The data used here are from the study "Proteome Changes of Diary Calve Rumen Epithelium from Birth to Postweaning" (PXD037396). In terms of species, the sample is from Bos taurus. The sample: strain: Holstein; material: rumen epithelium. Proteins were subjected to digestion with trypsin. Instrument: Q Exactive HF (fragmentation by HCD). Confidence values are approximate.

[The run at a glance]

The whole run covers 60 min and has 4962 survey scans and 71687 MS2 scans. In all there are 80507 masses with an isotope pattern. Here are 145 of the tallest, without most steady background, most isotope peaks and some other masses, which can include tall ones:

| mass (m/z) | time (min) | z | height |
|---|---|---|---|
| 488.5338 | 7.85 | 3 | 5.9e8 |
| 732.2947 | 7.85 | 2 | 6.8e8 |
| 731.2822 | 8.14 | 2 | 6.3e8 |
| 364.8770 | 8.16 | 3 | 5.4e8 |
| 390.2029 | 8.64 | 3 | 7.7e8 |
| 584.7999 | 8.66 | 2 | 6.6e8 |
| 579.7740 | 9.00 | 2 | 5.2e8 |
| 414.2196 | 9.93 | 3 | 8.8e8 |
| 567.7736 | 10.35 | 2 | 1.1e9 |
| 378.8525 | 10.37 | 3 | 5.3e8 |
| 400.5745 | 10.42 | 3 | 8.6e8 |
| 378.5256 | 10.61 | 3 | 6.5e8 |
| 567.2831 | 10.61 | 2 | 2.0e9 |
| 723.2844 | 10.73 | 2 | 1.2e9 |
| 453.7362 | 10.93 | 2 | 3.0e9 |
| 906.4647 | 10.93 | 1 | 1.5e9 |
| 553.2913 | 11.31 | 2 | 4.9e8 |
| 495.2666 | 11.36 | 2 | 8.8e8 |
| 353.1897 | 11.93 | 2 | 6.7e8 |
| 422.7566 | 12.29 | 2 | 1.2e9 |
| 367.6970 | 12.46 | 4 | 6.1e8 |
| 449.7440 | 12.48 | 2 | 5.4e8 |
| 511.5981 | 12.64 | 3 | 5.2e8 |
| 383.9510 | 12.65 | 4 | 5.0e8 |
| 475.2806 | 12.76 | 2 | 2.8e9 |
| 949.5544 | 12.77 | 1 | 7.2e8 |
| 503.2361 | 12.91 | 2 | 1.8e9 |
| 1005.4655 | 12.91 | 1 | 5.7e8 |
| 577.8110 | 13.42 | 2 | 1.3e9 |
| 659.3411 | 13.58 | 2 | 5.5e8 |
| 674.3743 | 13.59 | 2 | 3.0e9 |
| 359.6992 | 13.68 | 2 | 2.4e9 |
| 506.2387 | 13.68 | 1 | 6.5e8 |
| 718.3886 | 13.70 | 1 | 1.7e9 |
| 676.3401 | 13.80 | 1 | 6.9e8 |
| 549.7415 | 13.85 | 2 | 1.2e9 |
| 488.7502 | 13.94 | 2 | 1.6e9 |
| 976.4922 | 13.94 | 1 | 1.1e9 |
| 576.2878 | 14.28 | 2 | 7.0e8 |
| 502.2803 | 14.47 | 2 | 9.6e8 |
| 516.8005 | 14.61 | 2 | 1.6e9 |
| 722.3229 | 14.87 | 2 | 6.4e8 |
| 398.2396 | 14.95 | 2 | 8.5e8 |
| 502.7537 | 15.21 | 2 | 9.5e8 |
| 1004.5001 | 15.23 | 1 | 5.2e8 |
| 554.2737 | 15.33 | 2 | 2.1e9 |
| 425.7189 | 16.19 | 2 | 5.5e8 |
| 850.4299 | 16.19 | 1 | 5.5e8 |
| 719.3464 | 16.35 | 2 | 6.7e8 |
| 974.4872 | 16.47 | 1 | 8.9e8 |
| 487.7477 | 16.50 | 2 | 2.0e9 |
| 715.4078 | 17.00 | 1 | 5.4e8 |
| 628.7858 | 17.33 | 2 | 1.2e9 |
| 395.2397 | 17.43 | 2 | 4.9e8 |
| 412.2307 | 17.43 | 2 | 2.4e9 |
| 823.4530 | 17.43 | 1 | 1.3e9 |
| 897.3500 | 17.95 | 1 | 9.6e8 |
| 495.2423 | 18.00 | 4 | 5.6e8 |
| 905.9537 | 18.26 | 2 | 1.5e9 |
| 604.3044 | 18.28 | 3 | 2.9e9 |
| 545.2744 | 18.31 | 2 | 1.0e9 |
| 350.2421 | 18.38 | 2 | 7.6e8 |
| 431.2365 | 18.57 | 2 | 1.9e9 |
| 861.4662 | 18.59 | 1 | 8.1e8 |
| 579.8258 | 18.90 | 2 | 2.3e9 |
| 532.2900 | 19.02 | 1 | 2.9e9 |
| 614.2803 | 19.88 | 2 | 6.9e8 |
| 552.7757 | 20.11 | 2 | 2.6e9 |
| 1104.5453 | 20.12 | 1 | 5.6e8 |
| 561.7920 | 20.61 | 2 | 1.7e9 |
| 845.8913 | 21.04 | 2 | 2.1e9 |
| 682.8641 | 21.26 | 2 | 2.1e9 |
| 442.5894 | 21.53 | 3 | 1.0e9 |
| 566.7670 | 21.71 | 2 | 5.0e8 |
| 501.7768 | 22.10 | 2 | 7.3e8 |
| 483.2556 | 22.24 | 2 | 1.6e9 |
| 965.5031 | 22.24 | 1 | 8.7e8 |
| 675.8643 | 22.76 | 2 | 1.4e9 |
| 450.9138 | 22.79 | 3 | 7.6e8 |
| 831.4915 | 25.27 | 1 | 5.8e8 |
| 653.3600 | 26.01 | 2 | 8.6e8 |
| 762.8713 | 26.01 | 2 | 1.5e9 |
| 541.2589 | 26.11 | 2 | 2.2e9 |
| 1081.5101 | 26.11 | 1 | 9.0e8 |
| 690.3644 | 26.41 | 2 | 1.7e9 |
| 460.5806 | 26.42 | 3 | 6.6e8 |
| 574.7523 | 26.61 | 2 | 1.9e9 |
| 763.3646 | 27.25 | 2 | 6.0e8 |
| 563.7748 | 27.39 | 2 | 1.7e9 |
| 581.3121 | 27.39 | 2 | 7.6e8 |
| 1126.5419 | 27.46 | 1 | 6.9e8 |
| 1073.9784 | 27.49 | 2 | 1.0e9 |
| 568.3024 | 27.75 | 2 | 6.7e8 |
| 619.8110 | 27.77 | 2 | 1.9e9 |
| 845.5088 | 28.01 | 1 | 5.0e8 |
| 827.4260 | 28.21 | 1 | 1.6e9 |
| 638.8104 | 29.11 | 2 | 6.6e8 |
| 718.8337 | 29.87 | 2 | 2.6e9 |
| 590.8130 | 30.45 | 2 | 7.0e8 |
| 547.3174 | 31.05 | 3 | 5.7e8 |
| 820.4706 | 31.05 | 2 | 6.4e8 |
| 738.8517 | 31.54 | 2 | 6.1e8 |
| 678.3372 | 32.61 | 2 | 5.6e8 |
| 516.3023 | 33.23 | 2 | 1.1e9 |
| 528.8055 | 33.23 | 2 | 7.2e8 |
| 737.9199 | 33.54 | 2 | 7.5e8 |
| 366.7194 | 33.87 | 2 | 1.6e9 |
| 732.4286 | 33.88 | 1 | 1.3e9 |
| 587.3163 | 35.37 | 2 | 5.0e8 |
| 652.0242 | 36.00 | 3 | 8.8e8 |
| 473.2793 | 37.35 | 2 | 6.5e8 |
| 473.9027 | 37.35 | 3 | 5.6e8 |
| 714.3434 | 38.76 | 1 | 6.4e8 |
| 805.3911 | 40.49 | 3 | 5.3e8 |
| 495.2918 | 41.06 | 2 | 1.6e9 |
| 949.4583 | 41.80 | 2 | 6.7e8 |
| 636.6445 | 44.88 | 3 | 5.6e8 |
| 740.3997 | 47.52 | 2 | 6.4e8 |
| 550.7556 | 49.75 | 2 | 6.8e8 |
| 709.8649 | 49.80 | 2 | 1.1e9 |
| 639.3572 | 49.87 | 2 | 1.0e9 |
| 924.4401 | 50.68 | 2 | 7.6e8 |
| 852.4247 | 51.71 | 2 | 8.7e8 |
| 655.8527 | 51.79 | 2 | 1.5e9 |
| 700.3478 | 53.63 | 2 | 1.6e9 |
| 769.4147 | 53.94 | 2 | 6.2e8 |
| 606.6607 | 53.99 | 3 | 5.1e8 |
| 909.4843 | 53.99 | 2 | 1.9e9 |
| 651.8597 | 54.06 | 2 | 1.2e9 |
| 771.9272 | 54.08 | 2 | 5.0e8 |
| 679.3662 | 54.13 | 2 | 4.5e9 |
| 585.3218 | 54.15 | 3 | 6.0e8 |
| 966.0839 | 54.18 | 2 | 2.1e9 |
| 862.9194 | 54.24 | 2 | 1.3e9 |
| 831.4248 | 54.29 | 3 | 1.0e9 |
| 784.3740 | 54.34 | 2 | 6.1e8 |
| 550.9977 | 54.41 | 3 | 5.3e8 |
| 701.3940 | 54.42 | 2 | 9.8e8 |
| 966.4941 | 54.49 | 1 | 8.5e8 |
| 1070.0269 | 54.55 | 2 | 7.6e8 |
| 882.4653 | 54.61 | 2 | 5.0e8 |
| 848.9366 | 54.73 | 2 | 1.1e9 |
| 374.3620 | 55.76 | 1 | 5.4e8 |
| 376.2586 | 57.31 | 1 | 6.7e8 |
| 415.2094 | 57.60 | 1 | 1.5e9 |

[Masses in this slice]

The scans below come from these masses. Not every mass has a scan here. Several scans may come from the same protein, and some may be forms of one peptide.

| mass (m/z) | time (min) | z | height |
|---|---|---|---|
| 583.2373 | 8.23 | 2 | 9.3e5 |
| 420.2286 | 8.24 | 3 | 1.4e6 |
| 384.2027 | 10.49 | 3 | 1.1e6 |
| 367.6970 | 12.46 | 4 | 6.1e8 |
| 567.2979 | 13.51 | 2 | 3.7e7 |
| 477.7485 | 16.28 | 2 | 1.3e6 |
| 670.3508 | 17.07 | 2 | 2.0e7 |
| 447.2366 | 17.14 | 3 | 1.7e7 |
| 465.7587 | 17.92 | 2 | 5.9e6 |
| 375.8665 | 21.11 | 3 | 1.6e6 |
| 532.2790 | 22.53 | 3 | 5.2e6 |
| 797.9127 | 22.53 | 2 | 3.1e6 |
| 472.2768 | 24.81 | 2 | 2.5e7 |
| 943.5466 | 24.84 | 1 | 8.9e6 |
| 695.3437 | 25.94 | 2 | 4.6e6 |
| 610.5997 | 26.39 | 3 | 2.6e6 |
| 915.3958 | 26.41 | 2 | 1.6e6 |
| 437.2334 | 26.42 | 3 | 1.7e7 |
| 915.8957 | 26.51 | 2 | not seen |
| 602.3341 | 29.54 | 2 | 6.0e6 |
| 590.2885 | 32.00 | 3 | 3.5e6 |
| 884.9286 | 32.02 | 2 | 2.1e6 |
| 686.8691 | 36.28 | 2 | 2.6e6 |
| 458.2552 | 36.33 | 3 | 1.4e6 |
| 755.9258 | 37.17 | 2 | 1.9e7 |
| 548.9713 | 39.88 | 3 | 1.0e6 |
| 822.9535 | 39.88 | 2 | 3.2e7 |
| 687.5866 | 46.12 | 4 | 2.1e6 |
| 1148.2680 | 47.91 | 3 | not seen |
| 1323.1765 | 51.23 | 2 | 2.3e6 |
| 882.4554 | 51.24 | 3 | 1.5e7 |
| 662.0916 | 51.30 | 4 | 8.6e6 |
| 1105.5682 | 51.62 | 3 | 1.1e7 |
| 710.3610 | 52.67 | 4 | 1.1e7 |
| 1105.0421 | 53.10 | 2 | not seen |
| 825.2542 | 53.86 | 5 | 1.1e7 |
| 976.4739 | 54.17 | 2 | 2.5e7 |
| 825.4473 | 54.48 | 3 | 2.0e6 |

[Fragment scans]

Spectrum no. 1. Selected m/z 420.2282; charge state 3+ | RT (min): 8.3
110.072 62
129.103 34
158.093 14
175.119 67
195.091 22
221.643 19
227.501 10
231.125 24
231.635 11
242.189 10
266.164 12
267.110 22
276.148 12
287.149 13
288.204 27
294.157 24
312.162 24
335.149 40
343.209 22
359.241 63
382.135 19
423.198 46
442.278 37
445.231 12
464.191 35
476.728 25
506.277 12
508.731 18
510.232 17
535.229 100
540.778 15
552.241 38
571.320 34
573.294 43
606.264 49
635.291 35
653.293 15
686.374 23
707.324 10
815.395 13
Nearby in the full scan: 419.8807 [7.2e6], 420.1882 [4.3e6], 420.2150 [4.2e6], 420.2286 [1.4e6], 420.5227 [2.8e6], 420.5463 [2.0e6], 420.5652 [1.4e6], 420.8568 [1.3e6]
Best hit: LHGHQLTEPAR (secure)
What each peak is:
175.119 y1
343.209 y3
445.231 b4
573.294 b5
287.149 b5^2
686.374 b6
158.093 y1-17
110.072 imm(H)

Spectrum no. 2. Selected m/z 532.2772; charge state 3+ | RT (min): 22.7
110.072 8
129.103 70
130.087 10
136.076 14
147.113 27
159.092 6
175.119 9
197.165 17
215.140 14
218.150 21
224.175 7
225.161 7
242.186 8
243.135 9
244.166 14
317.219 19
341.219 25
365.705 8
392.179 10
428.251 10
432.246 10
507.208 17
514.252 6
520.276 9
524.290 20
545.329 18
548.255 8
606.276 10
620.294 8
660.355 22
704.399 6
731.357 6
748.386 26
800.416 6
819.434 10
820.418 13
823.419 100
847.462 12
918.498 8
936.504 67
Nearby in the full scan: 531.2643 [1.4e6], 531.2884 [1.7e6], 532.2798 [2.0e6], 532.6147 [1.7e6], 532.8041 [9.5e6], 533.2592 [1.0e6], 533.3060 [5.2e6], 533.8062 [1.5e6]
Best hit: EGNHKPIDYLSPPK (probable)
What each peak is:
147.113 y1
244.166 y2
341.219 y3
428.251 y4
704.399 y6
819.434 y7
129.103 y1-18
130.087 y1-17
548.255 b5-18
110.072 imm(H)
136.076 imm(Y)
Likely also present: KLYDIDVAK [z=2] - y2 218.150, b2 242.186, y3 317.219, y4 432.246, b4 520.276, y5 545.329, y6 660.355, b6 748.386, y7 823.419, b7 847.462, b8 918.498, y8 936.504

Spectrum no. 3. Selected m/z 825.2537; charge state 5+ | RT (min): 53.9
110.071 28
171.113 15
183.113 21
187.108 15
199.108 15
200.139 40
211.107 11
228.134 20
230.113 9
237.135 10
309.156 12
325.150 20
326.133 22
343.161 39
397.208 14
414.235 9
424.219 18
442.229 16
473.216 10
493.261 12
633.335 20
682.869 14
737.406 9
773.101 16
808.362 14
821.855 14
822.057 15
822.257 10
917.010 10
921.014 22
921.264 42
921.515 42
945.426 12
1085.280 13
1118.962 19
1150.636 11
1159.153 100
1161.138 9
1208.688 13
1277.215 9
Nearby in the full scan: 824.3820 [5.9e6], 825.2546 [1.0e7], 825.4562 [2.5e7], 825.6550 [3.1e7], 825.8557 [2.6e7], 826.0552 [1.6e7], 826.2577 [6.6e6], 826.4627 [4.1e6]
Best hit: QVDVPTQTGAFGILAAHVPTLQVLRPGLVVVHAEDGTTSK (probable)
What each peak is:
493.261 y5
808.362 y8
945.426 y9
473.216 y9^2
1159.153 y22^2
773.101 y22^3
1208.688 y23^2
1277.215 y24^2
1085.280 y32^3
1118.962 y33^3
228.134 b2
343.161 b3
442.229 b4
1150.636 y22-17^2
211.107 b2-17
325.150 b3-18
326.133 b3-17
424.219 b4-18
200.139 a2
414.235 a4
821.855 parent-17^5
171.113 internal-GI
199.108 internal-PT
230.113 internal-TQ
237.135 internal-HV
110.071 imm(H)
822.057 parent-17^5 iso1
822.257 parent-17^5 iso2

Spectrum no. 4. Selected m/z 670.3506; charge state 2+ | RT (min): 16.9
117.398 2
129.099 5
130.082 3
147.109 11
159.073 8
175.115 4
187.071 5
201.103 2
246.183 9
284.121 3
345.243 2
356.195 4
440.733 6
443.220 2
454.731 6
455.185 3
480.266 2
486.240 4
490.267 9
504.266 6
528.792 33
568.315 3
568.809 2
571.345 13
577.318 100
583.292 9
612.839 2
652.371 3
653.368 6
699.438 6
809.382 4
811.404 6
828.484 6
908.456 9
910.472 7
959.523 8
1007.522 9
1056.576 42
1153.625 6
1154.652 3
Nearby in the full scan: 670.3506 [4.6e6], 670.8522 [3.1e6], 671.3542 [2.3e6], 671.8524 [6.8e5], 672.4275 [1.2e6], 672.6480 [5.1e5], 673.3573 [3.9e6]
Best hit: DAPPMEKPEVVK (secure)
What each peak is:
246.183 y2
571.345 y5
699.438 y6
828.484 y7
959.523 y8
480.266 y8^2
1056.576 y9
528.792 y9^2
1153.625 y10
577.318 y10^2
612.839 y11^2
187.071 b2
284.121 b3
568.315 y10-18^2
568.809 y10-17^2
486.240 internal-PMEK
583.292 internal-PPMEK

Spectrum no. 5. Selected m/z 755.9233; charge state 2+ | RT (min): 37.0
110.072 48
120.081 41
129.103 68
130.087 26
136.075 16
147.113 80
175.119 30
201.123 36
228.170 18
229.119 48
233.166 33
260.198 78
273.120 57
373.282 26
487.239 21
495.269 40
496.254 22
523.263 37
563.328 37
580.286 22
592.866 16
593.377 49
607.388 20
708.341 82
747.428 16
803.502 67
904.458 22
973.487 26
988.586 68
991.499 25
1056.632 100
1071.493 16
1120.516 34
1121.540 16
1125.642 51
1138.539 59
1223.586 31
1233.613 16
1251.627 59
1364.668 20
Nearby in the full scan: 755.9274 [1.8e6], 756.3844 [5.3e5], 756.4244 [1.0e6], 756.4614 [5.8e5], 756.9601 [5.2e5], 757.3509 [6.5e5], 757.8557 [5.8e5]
Best hit: TGNLHGQPVSFLLK (secure)
What each peak is:
147.113 y1
260.198 y2
373.282 y3
607.388 y5
803.502 y7
988.586 y9
1125.642 y10
563.328 y10^2
273.120 b3
523.263 b5
580.286 b6
708.341 b7
904.458 b9
991.499 b10
496.254 b10^2
129.103 y1-18
130.087 y1-17
973.487 b10-18
1121.540 b11-17
495.269 a5
110.072 imm(H)
120.081 imm(F)

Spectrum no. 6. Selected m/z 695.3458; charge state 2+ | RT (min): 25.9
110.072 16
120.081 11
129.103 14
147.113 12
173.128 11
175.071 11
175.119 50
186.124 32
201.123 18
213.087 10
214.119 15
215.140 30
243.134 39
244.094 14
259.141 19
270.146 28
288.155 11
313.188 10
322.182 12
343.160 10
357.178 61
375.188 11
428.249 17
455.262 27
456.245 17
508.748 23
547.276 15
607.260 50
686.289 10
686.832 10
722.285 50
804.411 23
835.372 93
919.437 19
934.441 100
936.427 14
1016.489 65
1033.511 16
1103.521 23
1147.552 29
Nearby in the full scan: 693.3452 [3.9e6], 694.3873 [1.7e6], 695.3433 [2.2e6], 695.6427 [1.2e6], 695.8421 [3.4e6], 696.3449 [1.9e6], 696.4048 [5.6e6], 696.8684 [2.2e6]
Best hit: IENVVLDANC[+57.0215]SR (secure)
What each peak is:
175.119 y1
607.260 y5
722.285 y6
835.372 y7
934.441 y8
1033.511 y9
1147.552 y10
243.134 b2
357.178 b3
456.245 b4
1016.489 y9-17
508.748 y9-17^2
215.140 a2
428.249 a4
686.832 parent-17^2
186.124 internal-NV-28
214.119 internal-NV
244.094 internal-EN
313.188 internal-NVV
343.160 internal-ENV

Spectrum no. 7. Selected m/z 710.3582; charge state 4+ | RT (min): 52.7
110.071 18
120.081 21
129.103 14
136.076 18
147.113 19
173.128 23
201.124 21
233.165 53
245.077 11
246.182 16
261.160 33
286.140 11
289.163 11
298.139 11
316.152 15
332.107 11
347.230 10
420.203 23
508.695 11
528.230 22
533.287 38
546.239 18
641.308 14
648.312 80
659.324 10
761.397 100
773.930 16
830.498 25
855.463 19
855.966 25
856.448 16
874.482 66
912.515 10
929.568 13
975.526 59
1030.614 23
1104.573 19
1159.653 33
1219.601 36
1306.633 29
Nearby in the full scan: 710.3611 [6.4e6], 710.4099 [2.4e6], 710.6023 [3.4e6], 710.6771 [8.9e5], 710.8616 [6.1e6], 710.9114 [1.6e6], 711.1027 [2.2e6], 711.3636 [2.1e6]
Best hit: C[+39.9949]KDDEFTHLYTLIVRPNNTYEVK (outside chance)
What each peak is:
147.113 y1
246.182 y2
773.930 y13^2
855.463 y14^2
1104.573 y18^2
508.695 b8^2
129.103 y1-18
110.071 imm(H)
120.081 imm(F)
136.076 imm(Y)
855.966 y14^2 iso1

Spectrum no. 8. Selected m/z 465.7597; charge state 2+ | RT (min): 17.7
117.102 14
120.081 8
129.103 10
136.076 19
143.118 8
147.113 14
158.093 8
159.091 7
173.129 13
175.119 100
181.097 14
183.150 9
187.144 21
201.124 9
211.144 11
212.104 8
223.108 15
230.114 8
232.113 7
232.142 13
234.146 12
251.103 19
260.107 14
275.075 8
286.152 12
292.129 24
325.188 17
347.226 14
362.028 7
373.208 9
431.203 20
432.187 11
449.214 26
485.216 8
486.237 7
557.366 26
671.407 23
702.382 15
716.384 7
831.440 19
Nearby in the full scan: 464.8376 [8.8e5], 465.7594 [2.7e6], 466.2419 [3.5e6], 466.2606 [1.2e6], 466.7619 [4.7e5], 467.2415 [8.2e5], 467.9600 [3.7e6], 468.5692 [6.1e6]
Best hit: VC[+57.0215]NPIISK (secure)
What each peak is:
147.113 y1
234.146 y2
347.226 y3
557.366 y5
671.407 y6
831.440 y7
260.107 b2
129.103 y1-18
232.113 a2
325.188 internal-NPI
485.216 internal-C[+57.0215]NPI

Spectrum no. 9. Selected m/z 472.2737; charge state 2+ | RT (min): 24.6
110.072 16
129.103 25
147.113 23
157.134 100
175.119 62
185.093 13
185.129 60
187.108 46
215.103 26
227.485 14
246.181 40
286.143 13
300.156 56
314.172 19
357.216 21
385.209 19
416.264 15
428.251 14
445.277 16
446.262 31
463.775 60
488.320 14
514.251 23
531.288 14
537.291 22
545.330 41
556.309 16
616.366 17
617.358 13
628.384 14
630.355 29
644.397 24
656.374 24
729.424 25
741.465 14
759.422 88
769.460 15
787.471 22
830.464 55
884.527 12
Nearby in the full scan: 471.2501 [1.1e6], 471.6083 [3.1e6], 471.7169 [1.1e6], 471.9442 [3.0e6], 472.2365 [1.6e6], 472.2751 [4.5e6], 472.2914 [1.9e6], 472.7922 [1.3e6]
Best hit: LADVVAEVK (probable)
What each peak is:
147.113 y1
246.181 y2
446.262 y4
545.330 y5
644.397 y6
759.422 y7
830.464 y8
185.129 b2
300.156 b3
129.103 y1-18
357.216 y3-18
428.251 y4-18
157.134 a2
187.108 internal-DV-28
215.103 internal-DV
314.172 internal-DVV
385.209 internal-ADVV

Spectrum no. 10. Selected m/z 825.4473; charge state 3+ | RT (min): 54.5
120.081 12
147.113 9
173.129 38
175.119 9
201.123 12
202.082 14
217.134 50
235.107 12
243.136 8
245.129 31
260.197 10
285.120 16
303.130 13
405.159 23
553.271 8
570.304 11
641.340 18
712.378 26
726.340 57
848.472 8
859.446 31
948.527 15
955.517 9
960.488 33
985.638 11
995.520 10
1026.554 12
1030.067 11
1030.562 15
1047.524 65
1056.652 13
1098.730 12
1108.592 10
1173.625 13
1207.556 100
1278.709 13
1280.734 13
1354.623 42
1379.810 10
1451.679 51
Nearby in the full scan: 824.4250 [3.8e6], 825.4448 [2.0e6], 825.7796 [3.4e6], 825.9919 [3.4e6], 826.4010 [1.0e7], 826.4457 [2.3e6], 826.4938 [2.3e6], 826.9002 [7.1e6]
Best hit: SNTLYTVSTQVSHGIISVVLEAR (probable)
What each peak is:
175.119 y1
1056.652 y10
1280.734 y12
1379.810 y13
848.472 y16^2
948.527 y18^2
1030.067 y19^2
202.082 b2
303.130 b3
285.120 b3-18
1030.562 y19^2 iso1
Likely also present: TVPFC[+57.0215]STFAAFFTR [z=2] - b2 201.123, y4 570.304, y5 641.340, y6 712.378, y7 859.446, y9 1047.524, y10 1207.556, y11 1354.623, y12 1451.679

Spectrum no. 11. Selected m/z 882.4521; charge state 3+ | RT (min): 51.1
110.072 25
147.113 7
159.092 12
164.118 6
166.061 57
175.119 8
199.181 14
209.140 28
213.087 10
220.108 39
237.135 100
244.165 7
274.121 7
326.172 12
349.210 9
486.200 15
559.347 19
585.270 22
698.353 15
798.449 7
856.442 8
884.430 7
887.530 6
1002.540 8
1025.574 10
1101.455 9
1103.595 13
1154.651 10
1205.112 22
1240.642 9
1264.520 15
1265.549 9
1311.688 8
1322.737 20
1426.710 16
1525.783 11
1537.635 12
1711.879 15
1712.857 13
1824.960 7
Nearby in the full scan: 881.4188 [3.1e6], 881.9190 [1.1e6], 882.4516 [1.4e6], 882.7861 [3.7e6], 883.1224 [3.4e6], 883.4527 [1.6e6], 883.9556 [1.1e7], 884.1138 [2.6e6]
Best hit: VHPDLC[+57.0215]VIWVDAHTDINTPLTTK (secure)
What each peak is:
147.113 y1
349.210 y3
559.347 y5
887.530 y8
1002.540 y9
1103.595 y10
1240.642 y11
1311.688 y12
1426.710 y13
1525.783 y14
1711.879 y15
856.442 y15^2
1824.960 y16
1205.112 y21^2
237.135 b2
209.140 a2
213.087 internal-PD
274.121 internal-LC[+57.0215]
326.172 internal-PDL
486.200 internal-PDLC[+57.0215]
585.270 internal-PDLC[+57.0215]V
698.353 internal-PDLC[+57.0215]VI
110.072 imm(H)
159.092 imm(W)

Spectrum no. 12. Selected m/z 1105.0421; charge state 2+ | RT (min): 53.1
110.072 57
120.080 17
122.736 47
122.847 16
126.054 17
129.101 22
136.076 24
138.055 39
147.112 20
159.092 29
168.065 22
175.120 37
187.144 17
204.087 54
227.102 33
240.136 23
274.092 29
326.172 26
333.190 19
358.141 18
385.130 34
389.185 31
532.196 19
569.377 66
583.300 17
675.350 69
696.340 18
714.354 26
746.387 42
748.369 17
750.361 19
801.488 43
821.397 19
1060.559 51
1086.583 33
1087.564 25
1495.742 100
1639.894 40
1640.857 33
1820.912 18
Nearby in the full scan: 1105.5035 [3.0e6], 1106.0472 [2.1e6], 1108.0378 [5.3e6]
Best hit: EKMPEVPGFYWVAPC[+57.0215]ISAK (probable)
What each peak is:
147.112 y1
675.350 y6
746.387 y7
1495.742 y13
748.369 y13^2
1820.912 y16
389.185 b3
714.354 b6
129.101 y1-18
240.136 b2-18
696.340 b6-18
326.172 internal-PEV
358.141 internal-MPE
750.361 internal-PGFYWV
120.080 imm(F)
136.076 imm(Y)
159.092 imm(W)

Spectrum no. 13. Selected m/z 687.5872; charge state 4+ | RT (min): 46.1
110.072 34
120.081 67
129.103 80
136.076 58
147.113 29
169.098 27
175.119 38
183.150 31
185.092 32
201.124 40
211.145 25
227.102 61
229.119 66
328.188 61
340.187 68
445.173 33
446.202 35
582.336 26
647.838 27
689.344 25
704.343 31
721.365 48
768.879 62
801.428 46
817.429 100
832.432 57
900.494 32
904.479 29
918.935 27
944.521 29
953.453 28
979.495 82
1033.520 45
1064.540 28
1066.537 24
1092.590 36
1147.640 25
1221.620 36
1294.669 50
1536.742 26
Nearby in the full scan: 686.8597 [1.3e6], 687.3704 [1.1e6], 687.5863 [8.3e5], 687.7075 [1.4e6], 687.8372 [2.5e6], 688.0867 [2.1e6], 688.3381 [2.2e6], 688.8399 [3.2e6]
Best hit: FKPAYNPYTEPSMEIFSYHQGLK (probable)
What each peak is:
147.113 y1
582.336 y5
832.432 y7
979.495 y8
1092.590 y9
1221.620 y10
1536.742 y13
768.879 y13^2
721.365 b6
129.103 y1-18
704.343 b6-17
445.173 internal-EPSM
446.202 internal-PAYN
110.072 imm(H)
120.081 imm(F)
136.076 imm(Y)

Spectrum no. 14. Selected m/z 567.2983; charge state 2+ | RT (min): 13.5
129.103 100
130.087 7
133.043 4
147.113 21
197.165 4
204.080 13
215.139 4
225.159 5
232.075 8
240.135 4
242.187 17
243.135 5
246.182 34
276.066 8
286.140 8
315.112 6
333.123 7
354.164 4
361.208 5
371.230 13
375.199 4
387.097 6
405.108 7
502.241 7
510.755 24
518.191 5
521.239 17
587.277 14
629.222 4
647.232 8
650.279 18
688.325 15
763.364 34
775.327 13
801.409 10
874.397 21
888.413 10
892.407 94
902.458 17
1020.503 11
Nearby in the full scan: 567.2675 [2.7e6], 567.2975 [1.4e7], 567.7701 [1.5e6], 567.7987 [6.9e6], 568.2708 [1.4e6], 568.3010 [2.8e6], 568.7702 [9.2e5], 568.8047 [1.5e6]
Best hit: LKELEC[+57.0215]DVK (secure)
What each peak is:
147.113 y1
246.182 y2
361.208 y3
521.239 y4
650.279 y5
763.364 y6
892.407 y7
1020.503 y8
510.755 y8^2
242.187 b2
371.230 b3
888.413 b7
129.103 y1-18
130.087 y1-17
874.397 y7-18
502.241 y8-17^2
225.159 b2-17
215.139 internal-EL-28
243.135 internal-EL
276.066 internal-C[+57.0215]D
387.097 internal-EC[+57.0215]D-18
405.108 internal-EC[+57.0215]D
518.191 internal-LEC[+57.0215]D
133.043 imm(C(cam))
Likely also present: C[+57.0215]ATITPDEAR [z=2] - b2 232.075, b3 333.123, y3 375.199, y5 587.277, y6 688.325, y7 801.409, y8 902.458

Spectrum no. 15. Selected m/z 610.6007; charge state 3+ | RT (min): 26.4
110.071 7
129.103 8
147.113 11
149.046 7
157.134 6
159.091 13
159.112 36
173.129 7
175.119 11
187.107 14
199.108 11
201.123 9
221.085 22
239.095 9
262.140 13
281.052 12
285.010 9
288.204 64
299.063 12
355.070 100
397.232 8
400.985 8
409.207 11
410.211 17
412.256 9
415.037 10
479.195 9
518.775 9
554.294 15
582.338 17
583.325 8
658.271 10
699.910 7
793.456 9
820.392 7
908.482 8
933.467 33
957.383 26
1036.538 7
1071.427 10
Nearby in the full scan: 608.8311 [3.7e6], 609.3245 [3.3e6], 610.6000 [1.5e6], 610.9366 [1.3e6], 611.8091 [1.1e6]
Best hit: SVIGSWENPSDHC[+57.0215]EGR (probable)
What each peak is:
175.119 y1
658.271 y5
957.383 y8
479.195 y8^2
1071.427 y9
187.107 b2
159.112 a2
110.071 imm(H)
159.091 imm(W)

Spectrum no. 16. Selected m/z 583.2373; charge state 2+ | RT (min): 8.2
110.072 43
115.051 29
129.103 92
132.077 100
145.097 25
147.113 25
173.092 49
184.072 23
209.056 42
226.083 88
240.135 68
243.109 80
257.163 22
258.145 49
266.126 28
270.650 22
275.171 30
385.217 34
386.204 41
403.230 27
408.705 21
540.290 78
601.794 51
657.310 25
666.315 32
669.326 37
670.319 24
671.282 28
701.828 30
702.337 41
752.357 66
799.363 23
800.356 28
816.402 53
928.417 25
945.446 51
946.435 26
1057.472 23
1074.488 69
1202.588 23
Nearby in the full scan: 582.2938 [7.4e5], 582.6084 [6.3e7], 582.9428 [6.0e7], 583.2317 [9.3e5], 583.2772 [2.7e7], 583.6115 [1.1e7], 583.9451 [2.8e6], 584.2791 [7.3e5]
Best hit: none found

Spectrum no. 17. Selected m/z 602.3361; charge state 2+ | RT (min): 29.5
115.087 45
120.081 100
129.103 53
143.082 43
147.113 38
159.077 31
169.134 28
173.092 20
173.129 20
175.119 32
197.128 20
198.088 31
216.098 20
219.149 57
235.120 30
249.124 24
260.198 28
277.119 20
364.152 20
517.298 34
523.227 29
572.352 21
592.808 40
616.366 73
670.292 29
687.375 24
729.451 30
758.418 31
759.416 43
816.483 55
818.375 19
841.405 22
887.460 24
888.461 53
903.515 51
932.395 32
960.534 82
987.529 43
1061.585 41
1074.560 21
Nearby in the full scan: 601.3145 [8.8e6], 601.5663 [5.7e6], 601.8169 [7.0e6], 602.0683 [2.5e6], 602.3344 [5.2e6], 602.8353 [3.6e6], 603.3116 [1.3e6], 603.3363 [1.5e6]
Best hit: AATGSSIVQELK (secure)
What each peak is:
147.113 y1
260.198 y2
517.298 y4
616.366 y5
729.451 y6
816.483 y7
903.515 y8
960.534 y9
1061.585 y10
143.082 b2
687.375 b8
129.103 y1-18
115.087 a2

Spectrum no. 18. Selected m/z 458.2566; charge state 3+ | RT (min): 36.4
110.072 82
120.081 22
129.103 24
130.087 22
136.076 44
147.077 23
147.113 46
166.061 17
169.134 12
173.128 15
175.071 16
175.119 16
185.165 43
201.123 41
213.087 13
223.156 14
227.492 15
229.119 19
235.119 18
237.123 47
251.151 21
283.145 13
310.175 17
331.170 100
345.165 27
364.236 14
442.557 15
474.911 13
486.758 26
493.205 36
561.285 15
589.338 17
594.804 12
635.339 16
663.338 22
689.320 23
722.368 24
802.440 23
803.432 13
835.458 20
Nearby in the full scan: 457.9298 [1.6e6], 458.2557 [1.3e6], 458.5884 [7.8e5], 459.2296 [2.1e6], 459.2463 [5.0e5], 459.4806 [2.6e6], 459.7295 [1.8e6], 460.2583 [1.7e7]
Best hit: SSLIHISPDIYK (secure)
What each peak is:
147.113 y1
310.175 y2
635.339 y5
722.368 y6
486.758 y8^2
175.071 b2
835.458 b8
129.103 y1-18
130.087 y1-17
147.077 a2
110.072 imm(H)
136.076 imm(Y)

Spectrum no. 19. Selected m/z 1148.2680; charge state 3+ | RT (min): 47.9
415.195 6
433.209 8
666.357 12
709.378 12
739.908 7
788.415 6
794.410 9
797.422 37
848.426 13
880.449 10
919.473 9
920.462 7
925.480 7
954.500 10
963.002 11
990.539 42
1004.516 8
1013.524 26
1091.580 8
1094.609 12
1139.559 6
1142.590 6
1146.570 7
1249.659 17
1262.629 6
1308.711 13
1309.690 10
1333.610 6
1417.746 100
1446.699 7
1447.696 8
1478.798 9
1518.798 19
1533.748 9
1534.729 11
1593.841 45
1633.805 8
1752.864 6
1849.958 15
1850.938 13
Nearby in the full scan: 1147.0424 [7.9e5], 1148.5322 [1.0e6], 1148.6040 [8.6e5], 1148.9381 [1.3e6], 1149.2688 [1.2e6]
Best hit: KRPIHLSFDVDGLDPSFTPATGTPVQGGLTYR (probable)
What each peak is:
666.357 y6
794.410 y7
990.539 y9
1091.580 y10
1249.659 y12
1417.746 y14
709.378 y14^2
1518.798 y15
1752.864 y17
1849.958 y18
925.480 y18^2
1094.609 b9
1308.711 b11
1478.798 b13
739.908 b13^2
1593.841 b14
797.422 b14^2
963.002 b17^2
1013.524 b18^2
788.415 b14-18^2
880.449 b16-18^2
954.500 b17-17^2
1004.516 b18-18^2
1142.590 parent-17^3
433.209 internal-PSFT

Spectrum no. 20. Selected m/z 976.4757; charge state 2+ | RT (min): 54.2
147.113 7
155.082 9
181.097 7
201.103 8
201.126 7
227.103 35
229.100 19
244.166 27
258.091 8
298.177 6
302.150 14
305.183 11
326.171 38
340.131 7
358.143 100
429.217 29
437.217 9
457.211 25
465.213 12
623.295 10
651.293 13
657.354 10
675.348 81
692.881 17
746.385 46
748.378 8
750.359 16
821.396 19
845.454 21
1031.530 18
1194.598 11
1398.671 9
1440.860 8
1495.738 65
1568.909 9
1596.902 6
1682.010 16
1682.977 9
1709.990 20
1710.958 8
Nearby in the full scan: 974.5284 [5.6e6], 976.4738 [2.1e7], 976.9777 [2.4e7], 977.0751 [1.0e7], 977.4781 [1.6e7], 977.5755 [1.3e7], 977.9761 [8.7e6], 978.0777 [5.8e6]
Compared with scan 12, this peptide measures about 257.13 Da lighter. Shared peaks include that scan's y1, y6, y7, y13 and y13^2. Moved by the same mass: that scan's b6 to 457.211 (b4 here).
Best hit: MPEVPGFYWVAPC[+57.0215]ISAK (secure)
What each peak is:
147.113 y1
305.183 y3
675.348 y6
746.385 y7
845.454 y8
1031.530 y9
1194.598 y10
1495.738 y13
748.378 y13^2
229.100 b2
358.143 b3
457.211 b4
201.126 y2-17
340.131 b3-18
201.103 a2
429.217 a4
155.082 internal-PG
227.103 internal-PE
258.091 internal-PC[+57.0215]
302.150 internal-PGF
326.171 internal-PEV
465.213 internal-PGFY
651.293 internal-PGFYW
750.359 internal-PGFYWV

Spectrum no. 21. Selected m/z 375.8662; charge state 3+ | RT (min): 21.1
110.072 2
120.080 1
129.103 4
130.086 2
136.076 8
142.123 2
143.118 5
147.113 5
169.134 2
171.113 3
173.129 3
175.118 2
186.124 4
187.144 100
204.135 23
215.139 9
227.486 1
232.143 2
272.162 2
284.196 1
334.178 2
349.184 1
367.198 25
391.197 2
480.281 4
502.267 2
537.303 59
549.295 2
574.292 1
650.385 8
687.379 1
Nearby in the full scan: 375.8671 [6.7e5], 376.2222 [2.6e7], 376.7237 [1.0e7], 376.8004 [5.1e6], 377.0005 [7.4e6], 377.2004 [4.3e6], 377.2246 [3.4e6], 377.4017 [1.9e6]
Best hit: VAMHILNN[+0.9840]GR (uncertain); or VAMHILN[+0.9840]NGR (outside chance)
Too few site-determining ions to place the modification firmly.
What each peak is, assuming the first:
175.118 y1
232.143 y2
574.292 y5
687.379 y6
171.113 b2
143.118 a2
110.072 imm(H)

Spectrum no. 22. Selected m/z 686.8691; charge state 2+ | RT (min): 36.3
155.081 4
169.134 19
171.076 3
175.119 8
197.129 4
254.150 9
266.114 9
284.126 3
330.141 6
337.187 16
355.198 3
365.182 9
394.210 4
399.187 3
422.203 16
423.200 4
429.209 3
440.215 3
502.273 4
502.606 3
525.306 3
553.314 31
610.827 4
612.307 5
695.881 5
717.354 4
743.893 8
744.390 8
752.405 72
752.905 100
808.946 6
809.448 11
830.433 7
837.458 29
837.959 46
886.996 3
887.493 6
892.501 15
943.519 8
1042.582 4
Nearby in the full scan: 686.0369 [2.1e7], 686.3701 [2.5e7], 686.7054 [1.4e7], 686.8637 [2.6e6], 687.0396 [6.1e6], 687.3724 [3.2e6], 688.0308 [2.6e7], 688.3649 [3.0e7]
Best hit: SSLIHISPDIYK (uncertain); or NSQVILEIDNAR via the M+1 peak (outside chance)
The evidence is split between these peptides.
What each peak is, assuming the first: none

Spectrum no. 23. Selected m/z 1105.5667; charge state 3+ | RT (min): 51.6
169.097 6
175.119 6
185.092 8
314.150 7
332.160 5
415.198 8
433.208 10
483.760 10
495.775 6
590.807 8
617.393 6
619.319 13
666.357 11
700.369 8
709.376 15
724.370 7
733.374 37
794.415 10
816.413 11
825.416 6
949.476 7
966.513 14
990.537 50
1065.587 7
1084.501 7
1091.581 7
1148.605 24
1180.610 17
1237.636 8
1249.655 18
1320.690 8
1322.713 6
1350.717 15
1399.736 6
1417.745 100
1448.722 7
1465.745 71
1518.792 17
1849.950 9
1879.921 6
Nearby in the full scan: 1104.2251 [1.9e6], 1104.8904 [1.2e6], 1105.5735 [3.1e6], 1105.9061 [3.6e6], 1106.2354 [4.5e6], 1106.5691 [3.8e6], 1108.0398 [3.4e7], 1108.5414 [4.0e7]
Relative to scan 19, the neutral mass is about 128.10 Da lighter. Shared peaks include scan 19's y7, y9, y10, y12, y14, y14^2, y15 and y18. Moved by the same mass, divided by the ion's charge: scan 19's b9 to 966.513 (b8 here), b11 to 1180.610 (b10 here), b13 to 1350.717 (b12 here), b14 to 1465.745 (b13 here), b14^2 to 733.374 (b13^2 here).
Best hit: RPIHLSFDVDGLDPSFTPATGTPVQGGLTYR (secure)
What each peak is:
175.119 y1
666.357 y6
794.415 y7
990.537 y9
495.775 y9^2
1091.581 y10
1148.605 y11
1249.655 y12
1320.690 y13
1417.745 y14
709.376 y14^2
1518.792 y15
1849.950 y18
617.393 b5
966.513 b8
483.760 b8^2
1065.587 b9
1180.610 b10
590.807 b10^2
1237.636 b11
619.319 b11^2
1350.717 b12
1465.745 b13
733.374 b13^2
825.416 b15^2
949.476 b17^2
1399.736 y14-18
700.369 y14-18^2
1448.722 b13-17
724.370 b13-18^2
816.413 b15-18^2
1879.921 b17-18
169.097 internal-PA
185.092 internal-PS
314.150 internal-PSF-18
332.160 internal-PSF
433.208 internal-PSFT

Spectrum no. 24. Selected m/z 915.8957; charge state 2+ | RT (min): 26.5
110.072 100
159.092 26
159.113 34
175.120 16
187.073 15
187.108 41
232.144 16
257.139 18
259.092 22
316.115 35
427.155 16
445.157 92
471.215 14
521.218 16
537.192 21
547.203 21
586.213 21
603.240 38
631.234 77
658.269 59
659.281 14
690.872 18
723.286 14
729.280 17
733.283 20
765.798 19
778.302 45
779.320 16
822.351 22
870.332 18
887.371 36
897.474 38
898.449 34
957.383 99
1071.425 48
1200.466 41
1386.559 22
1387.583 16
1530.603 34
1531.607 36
Best hit: SVIGSWENPSDHC[+57.0215]EGR via the M+1 peak (secure)
What each peak is:
175.120 y1
232.144 y2
521.218 y4
658.269 y5
957.383 y8
1071.425 y9
1200.466 y10
1386.559 y11
1530.603 y13
765.798 y13^2
822.351 y14^2
187.108 b2
159.113 a2
187.073 internal-EG
110.072 imm(H)
159.092 imm(W)
1531.607 y13 iso1

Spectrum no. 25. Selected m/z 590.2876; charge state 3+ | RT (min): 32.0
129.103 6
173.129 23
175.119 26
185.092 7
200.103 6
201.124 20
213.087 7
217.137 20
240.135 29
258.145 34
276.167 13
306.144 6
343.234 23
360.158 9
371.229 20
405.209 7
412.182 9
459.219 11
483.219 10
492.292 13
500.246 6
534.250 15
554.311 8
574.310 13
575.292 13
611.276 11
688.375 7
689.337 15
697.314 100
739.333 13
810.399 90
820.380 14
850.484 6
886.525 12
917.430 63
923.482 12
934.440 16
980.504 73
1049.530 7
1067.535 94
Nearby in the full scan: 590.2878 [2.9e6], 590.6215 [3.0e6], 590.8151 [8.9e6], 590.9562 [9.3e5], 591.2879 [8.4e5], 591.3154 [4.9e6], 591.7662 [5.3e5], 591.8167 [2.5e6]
Best hit: DPAQAQQLPMDYVHR (secure)
What each peak is:
175.119 y1
574.310 y4
689.337 y5
820.380 y6
917.430 y7
459.219 y7^2
213.087 b2
412.182 b4
483.219 b5
611.276 b6
739.333 b7
185.092 a2
Likely also present: ISGLIYEETR [z=2] - b2 201.124, b3 258.145, y2 276.167, b4 371.229, y3 405.209, y4 534.250, y5 697.314, y6 810.399, y7 923.482, y8 980.504, y9 1067.535

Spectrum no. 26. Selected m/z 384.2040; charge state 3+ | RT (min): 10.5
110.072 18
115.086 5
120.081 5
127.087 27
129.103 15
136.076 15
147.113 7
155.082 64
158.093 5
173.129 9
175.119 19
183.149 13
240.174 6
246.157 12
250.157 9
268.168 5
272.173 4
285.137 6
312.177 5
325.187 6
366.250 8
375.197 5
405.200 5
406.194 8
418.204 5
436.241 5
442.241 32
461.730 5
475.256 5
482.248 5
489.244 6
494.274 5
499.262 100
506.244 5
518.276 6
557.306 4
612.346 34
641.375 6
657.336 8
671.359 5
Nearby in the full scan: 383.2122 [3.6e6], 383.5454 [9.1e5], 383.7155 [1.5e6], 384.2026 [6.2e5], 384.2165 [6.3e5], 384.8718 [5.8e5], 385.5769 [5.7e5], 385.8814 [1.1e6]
Best hit: AATHIPAAGDAR (probable)
What each peak is:
175.119 y1
246.157 y2
418.204 y4
489.244 y5
657.336 y7
494.274 b5
158.093 y1-17
115.086 a2
110.072 imm(H)

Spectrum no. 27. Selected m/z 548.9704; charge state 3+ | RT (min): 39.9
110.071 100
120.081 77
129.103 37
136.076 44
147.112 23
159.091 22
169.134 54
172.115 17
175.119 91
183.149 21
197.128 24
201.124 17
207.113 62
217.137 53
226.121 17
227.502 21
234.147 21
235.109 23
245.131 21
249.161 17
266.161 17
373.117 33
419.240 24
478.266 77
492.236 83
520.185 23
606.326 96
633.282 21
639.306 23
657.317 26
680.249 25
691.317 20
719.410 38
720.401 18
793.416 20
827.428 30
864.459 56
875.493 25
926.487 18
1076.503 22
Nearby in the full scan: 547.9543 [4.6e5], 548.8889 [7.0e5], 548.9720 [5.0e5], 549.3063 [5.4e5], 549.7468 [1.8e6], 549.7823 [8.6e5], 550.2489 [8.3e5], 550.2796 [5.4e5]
Best hit: [+42.0106]-SSKPQSIGVIGAPFSK (secure)
What each peak is:
147.112 y1
234.147 y2
478.266 y4
606.326 y6
719.410 y7
875.493 y9
657.317 b6
827.428 b8
926.487 b9
129.103 y1-18
639.306 b6-18
226.121 internal-GAP
120.081 imm(F)

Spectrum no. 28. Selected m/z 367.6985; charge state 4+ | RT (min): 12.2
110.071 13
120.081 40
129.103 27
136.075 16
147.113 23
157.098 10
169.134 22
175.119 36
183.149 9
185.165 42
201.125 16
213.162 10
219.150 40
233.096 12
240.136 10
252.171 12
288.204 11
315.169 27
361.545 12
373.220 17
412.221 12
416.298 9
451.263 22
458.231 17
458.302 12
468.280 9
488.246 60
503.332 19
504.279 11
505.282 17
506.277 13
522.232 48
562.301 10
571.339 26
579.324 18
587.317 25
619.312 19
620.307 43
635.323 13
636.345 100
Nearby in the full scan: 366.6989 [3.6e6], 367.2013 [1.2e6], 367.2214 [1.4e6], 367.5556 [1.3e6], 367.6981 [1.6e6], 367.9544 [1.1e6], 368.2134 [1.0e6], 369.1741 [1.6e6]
Best hit: KDAPPMEKPEVVK (uncertain)
What each peak is:
147.113 y1
571.339 y5
315.169 b3
412.221 b4
129.103 y1-18

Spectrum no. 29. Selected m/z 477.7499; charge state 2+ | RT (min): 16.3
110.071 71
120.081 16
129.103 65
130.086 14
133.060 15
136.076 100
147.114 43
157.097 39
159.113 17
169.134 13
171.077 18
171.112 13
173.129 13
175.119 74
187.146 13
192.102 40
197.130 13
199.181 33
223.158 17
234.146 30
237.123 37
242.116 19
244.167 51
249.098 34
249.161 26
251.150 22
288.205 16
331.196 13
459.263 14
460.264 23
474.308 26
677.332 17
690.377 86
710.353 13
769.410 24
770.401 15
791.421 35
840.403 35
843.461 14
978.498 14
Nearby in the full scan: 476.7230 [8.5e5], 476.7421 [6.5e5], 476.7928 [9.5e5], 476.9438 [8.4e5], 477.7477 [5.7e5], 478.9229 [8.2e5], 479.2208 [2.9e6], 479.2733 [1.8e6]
Best hit: YTSESVLR (secure)
What each peak is:
175.119 y1
288.205 y2
474.308 y4
690.377 y6
791.421 y7
237.123 a2
136.076 imm(Y)

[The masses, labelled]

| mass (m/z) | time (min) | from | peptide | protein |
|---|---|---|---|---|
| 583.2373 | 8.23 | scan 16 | unassigned | - |
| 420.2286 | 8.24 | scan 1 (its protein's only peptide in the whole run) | LHGHQLTEPAR | TRIM16 (rests on one peptide) |
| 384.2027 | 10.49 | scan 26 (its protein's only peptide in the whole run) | AATHIPAAGDAR | EPB41L5 (rests on one peptide) |
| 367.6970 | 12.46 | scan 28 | KDAPPMEKPEVVK (only a guess) | RPS15, if the peptide is right |
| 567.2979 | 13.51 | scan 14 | LKELEC[+57.0215]DVK | ARG1 |
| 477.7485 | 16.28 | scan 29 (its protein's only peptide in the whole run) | YTSESVLR | RBM45 (rests on one peptide) |
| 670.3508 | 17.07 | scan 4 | DAPPMEKPEVVK | RPS15 |
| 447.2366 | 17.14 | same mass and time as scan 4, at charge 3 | DAPPMEKPEVVK | RPS15 |
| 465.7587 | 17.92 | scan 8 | VC[+57.0215]NPIISK | HSPA2 |
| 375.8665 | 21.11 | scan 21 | VAMHILNN[+0.9840]GR (uncertain) | ACADVL, if the peptide is right |
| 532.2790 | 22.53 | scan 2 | EGNHKPIDYLSPPK | ARG1 |
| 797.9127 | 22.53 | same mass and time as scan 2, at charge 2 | EGNHKPIDYLSPPK | ARG1 |
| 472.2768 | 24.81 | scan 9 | LADVVAEVK | ARG1 |
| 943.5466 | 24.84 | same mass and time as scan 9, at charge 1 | LADVVAEVK | ARG1 |
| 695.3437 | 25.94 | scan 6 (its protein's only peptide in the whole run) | IENVVLDANC[+57.0215]SR | PAIP1 (rests on one peptide) |
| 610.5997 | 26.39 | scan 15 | SVIGSWENPSDHC[+57.0215]EGR | PLET1 |
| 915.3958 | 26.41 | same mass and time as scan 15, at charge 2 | SVIGSWENPSDHC[+57.0215]EGR | PLET1 |
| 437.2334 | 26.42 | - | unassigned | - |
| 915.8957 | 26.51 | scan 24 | SVIGSWENPSDHC[+57.0215]EGR via the M+1 peak | PLET1 |
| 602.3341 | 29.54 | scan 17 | AATGSSIVQELK | SYPL1 |
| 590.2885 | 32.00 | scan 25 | DPAQAQQLPMDYVHR | FARSA |
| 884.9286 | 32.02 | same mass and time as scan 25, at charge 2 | DPAQAQQLPMDYVHR | FARSA |
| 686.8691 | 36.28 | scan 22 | SSLIHISPDIYK (uncertain) | PLET1, if the peptide is right |
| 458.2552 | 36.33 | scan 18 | SSLIHISPDIYK | PLET1 |
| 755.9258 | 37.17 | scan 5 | TGNLHGQPVSFLLK | ARG1 |
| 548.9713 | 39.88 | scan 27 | [+42.0106]-SSKPQSIGVIGAPFSK | ARG1 |
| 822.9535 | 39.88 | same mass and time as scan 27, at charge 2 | [+42.0106]-SSKPQSIGVIGAPFSK | ARG1 |
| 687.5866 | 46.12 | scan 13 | FKPAYNPYTEPSMEIFSYHQGLK | FARSA |
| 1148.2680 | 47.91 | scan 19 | KRPIHLSFDVDGLDPSFTPATGTPVQGGLTYR | ARG1 |
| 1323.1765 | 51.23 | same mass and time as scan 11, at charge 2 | VHPDLC[+57.0215]VIWVDAHTDINTPLTTK | ARG1 |
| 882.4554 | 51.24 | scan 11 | VHPDLC[+57.0215]VIWVDAHTDINTPLTTK | ARG1 |
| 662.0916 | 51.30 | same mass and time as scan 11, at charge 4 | VHPDLC[+57.0215]VIWVDAHTDINTPLTTK | ARG1 |
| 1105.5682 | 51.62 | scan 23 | RPIHLSFDVDGLDPSFTPATGTPVQGGLTYR | ARG1 |
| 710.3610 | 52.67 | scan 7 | C[+39.9949]KDDEFTHLYTLIVRPNNTYEVK (only a guess) | CALR, if the peptide is right |
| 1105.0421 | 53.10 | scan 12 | EKMPEVPGFYWVAPC[+57.0215]ISAK | ARG1 |
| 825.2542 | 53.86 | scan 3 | QVDVPTQTGAFGILAAHVPTLQVLRPGLVVVHAEDGTTSK | ATP5F1D |
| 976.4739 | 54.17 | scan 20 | MPEVPGFYWVAPC[+57.0215]ISAK | ARG1 |
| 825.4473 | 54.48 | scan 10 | SNTLYTVSTQVSHGIISVVLEAR | PLET1 |

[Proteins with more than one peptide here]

- Scans 2, 5, 9, 11, 12, 14, 19, 20, 23 and 27: 10 peptides of Arginase-1 (ARG1, Q2KJ64). These scans cover residues 2-17, 40-48, 80-88, 114-150, 154-172, 224-255 and 309-322 of its 322 residues.
- Scans 10, 15, 18 and 24: 3 peptides of Placenta-expressed transcript 1 protein (PLET1, A5D7U1). These scans cover residues 44-78 and 83-98 of its 242 residues. Scan 22 may belong here too.
- Scans 13 and 25: 2 peptides of Phenylalanine--tRNA ligase alpha subunit (FARSA, A7MBD4). These scans cover residues 281-295 and 405-427 of its 508 residues.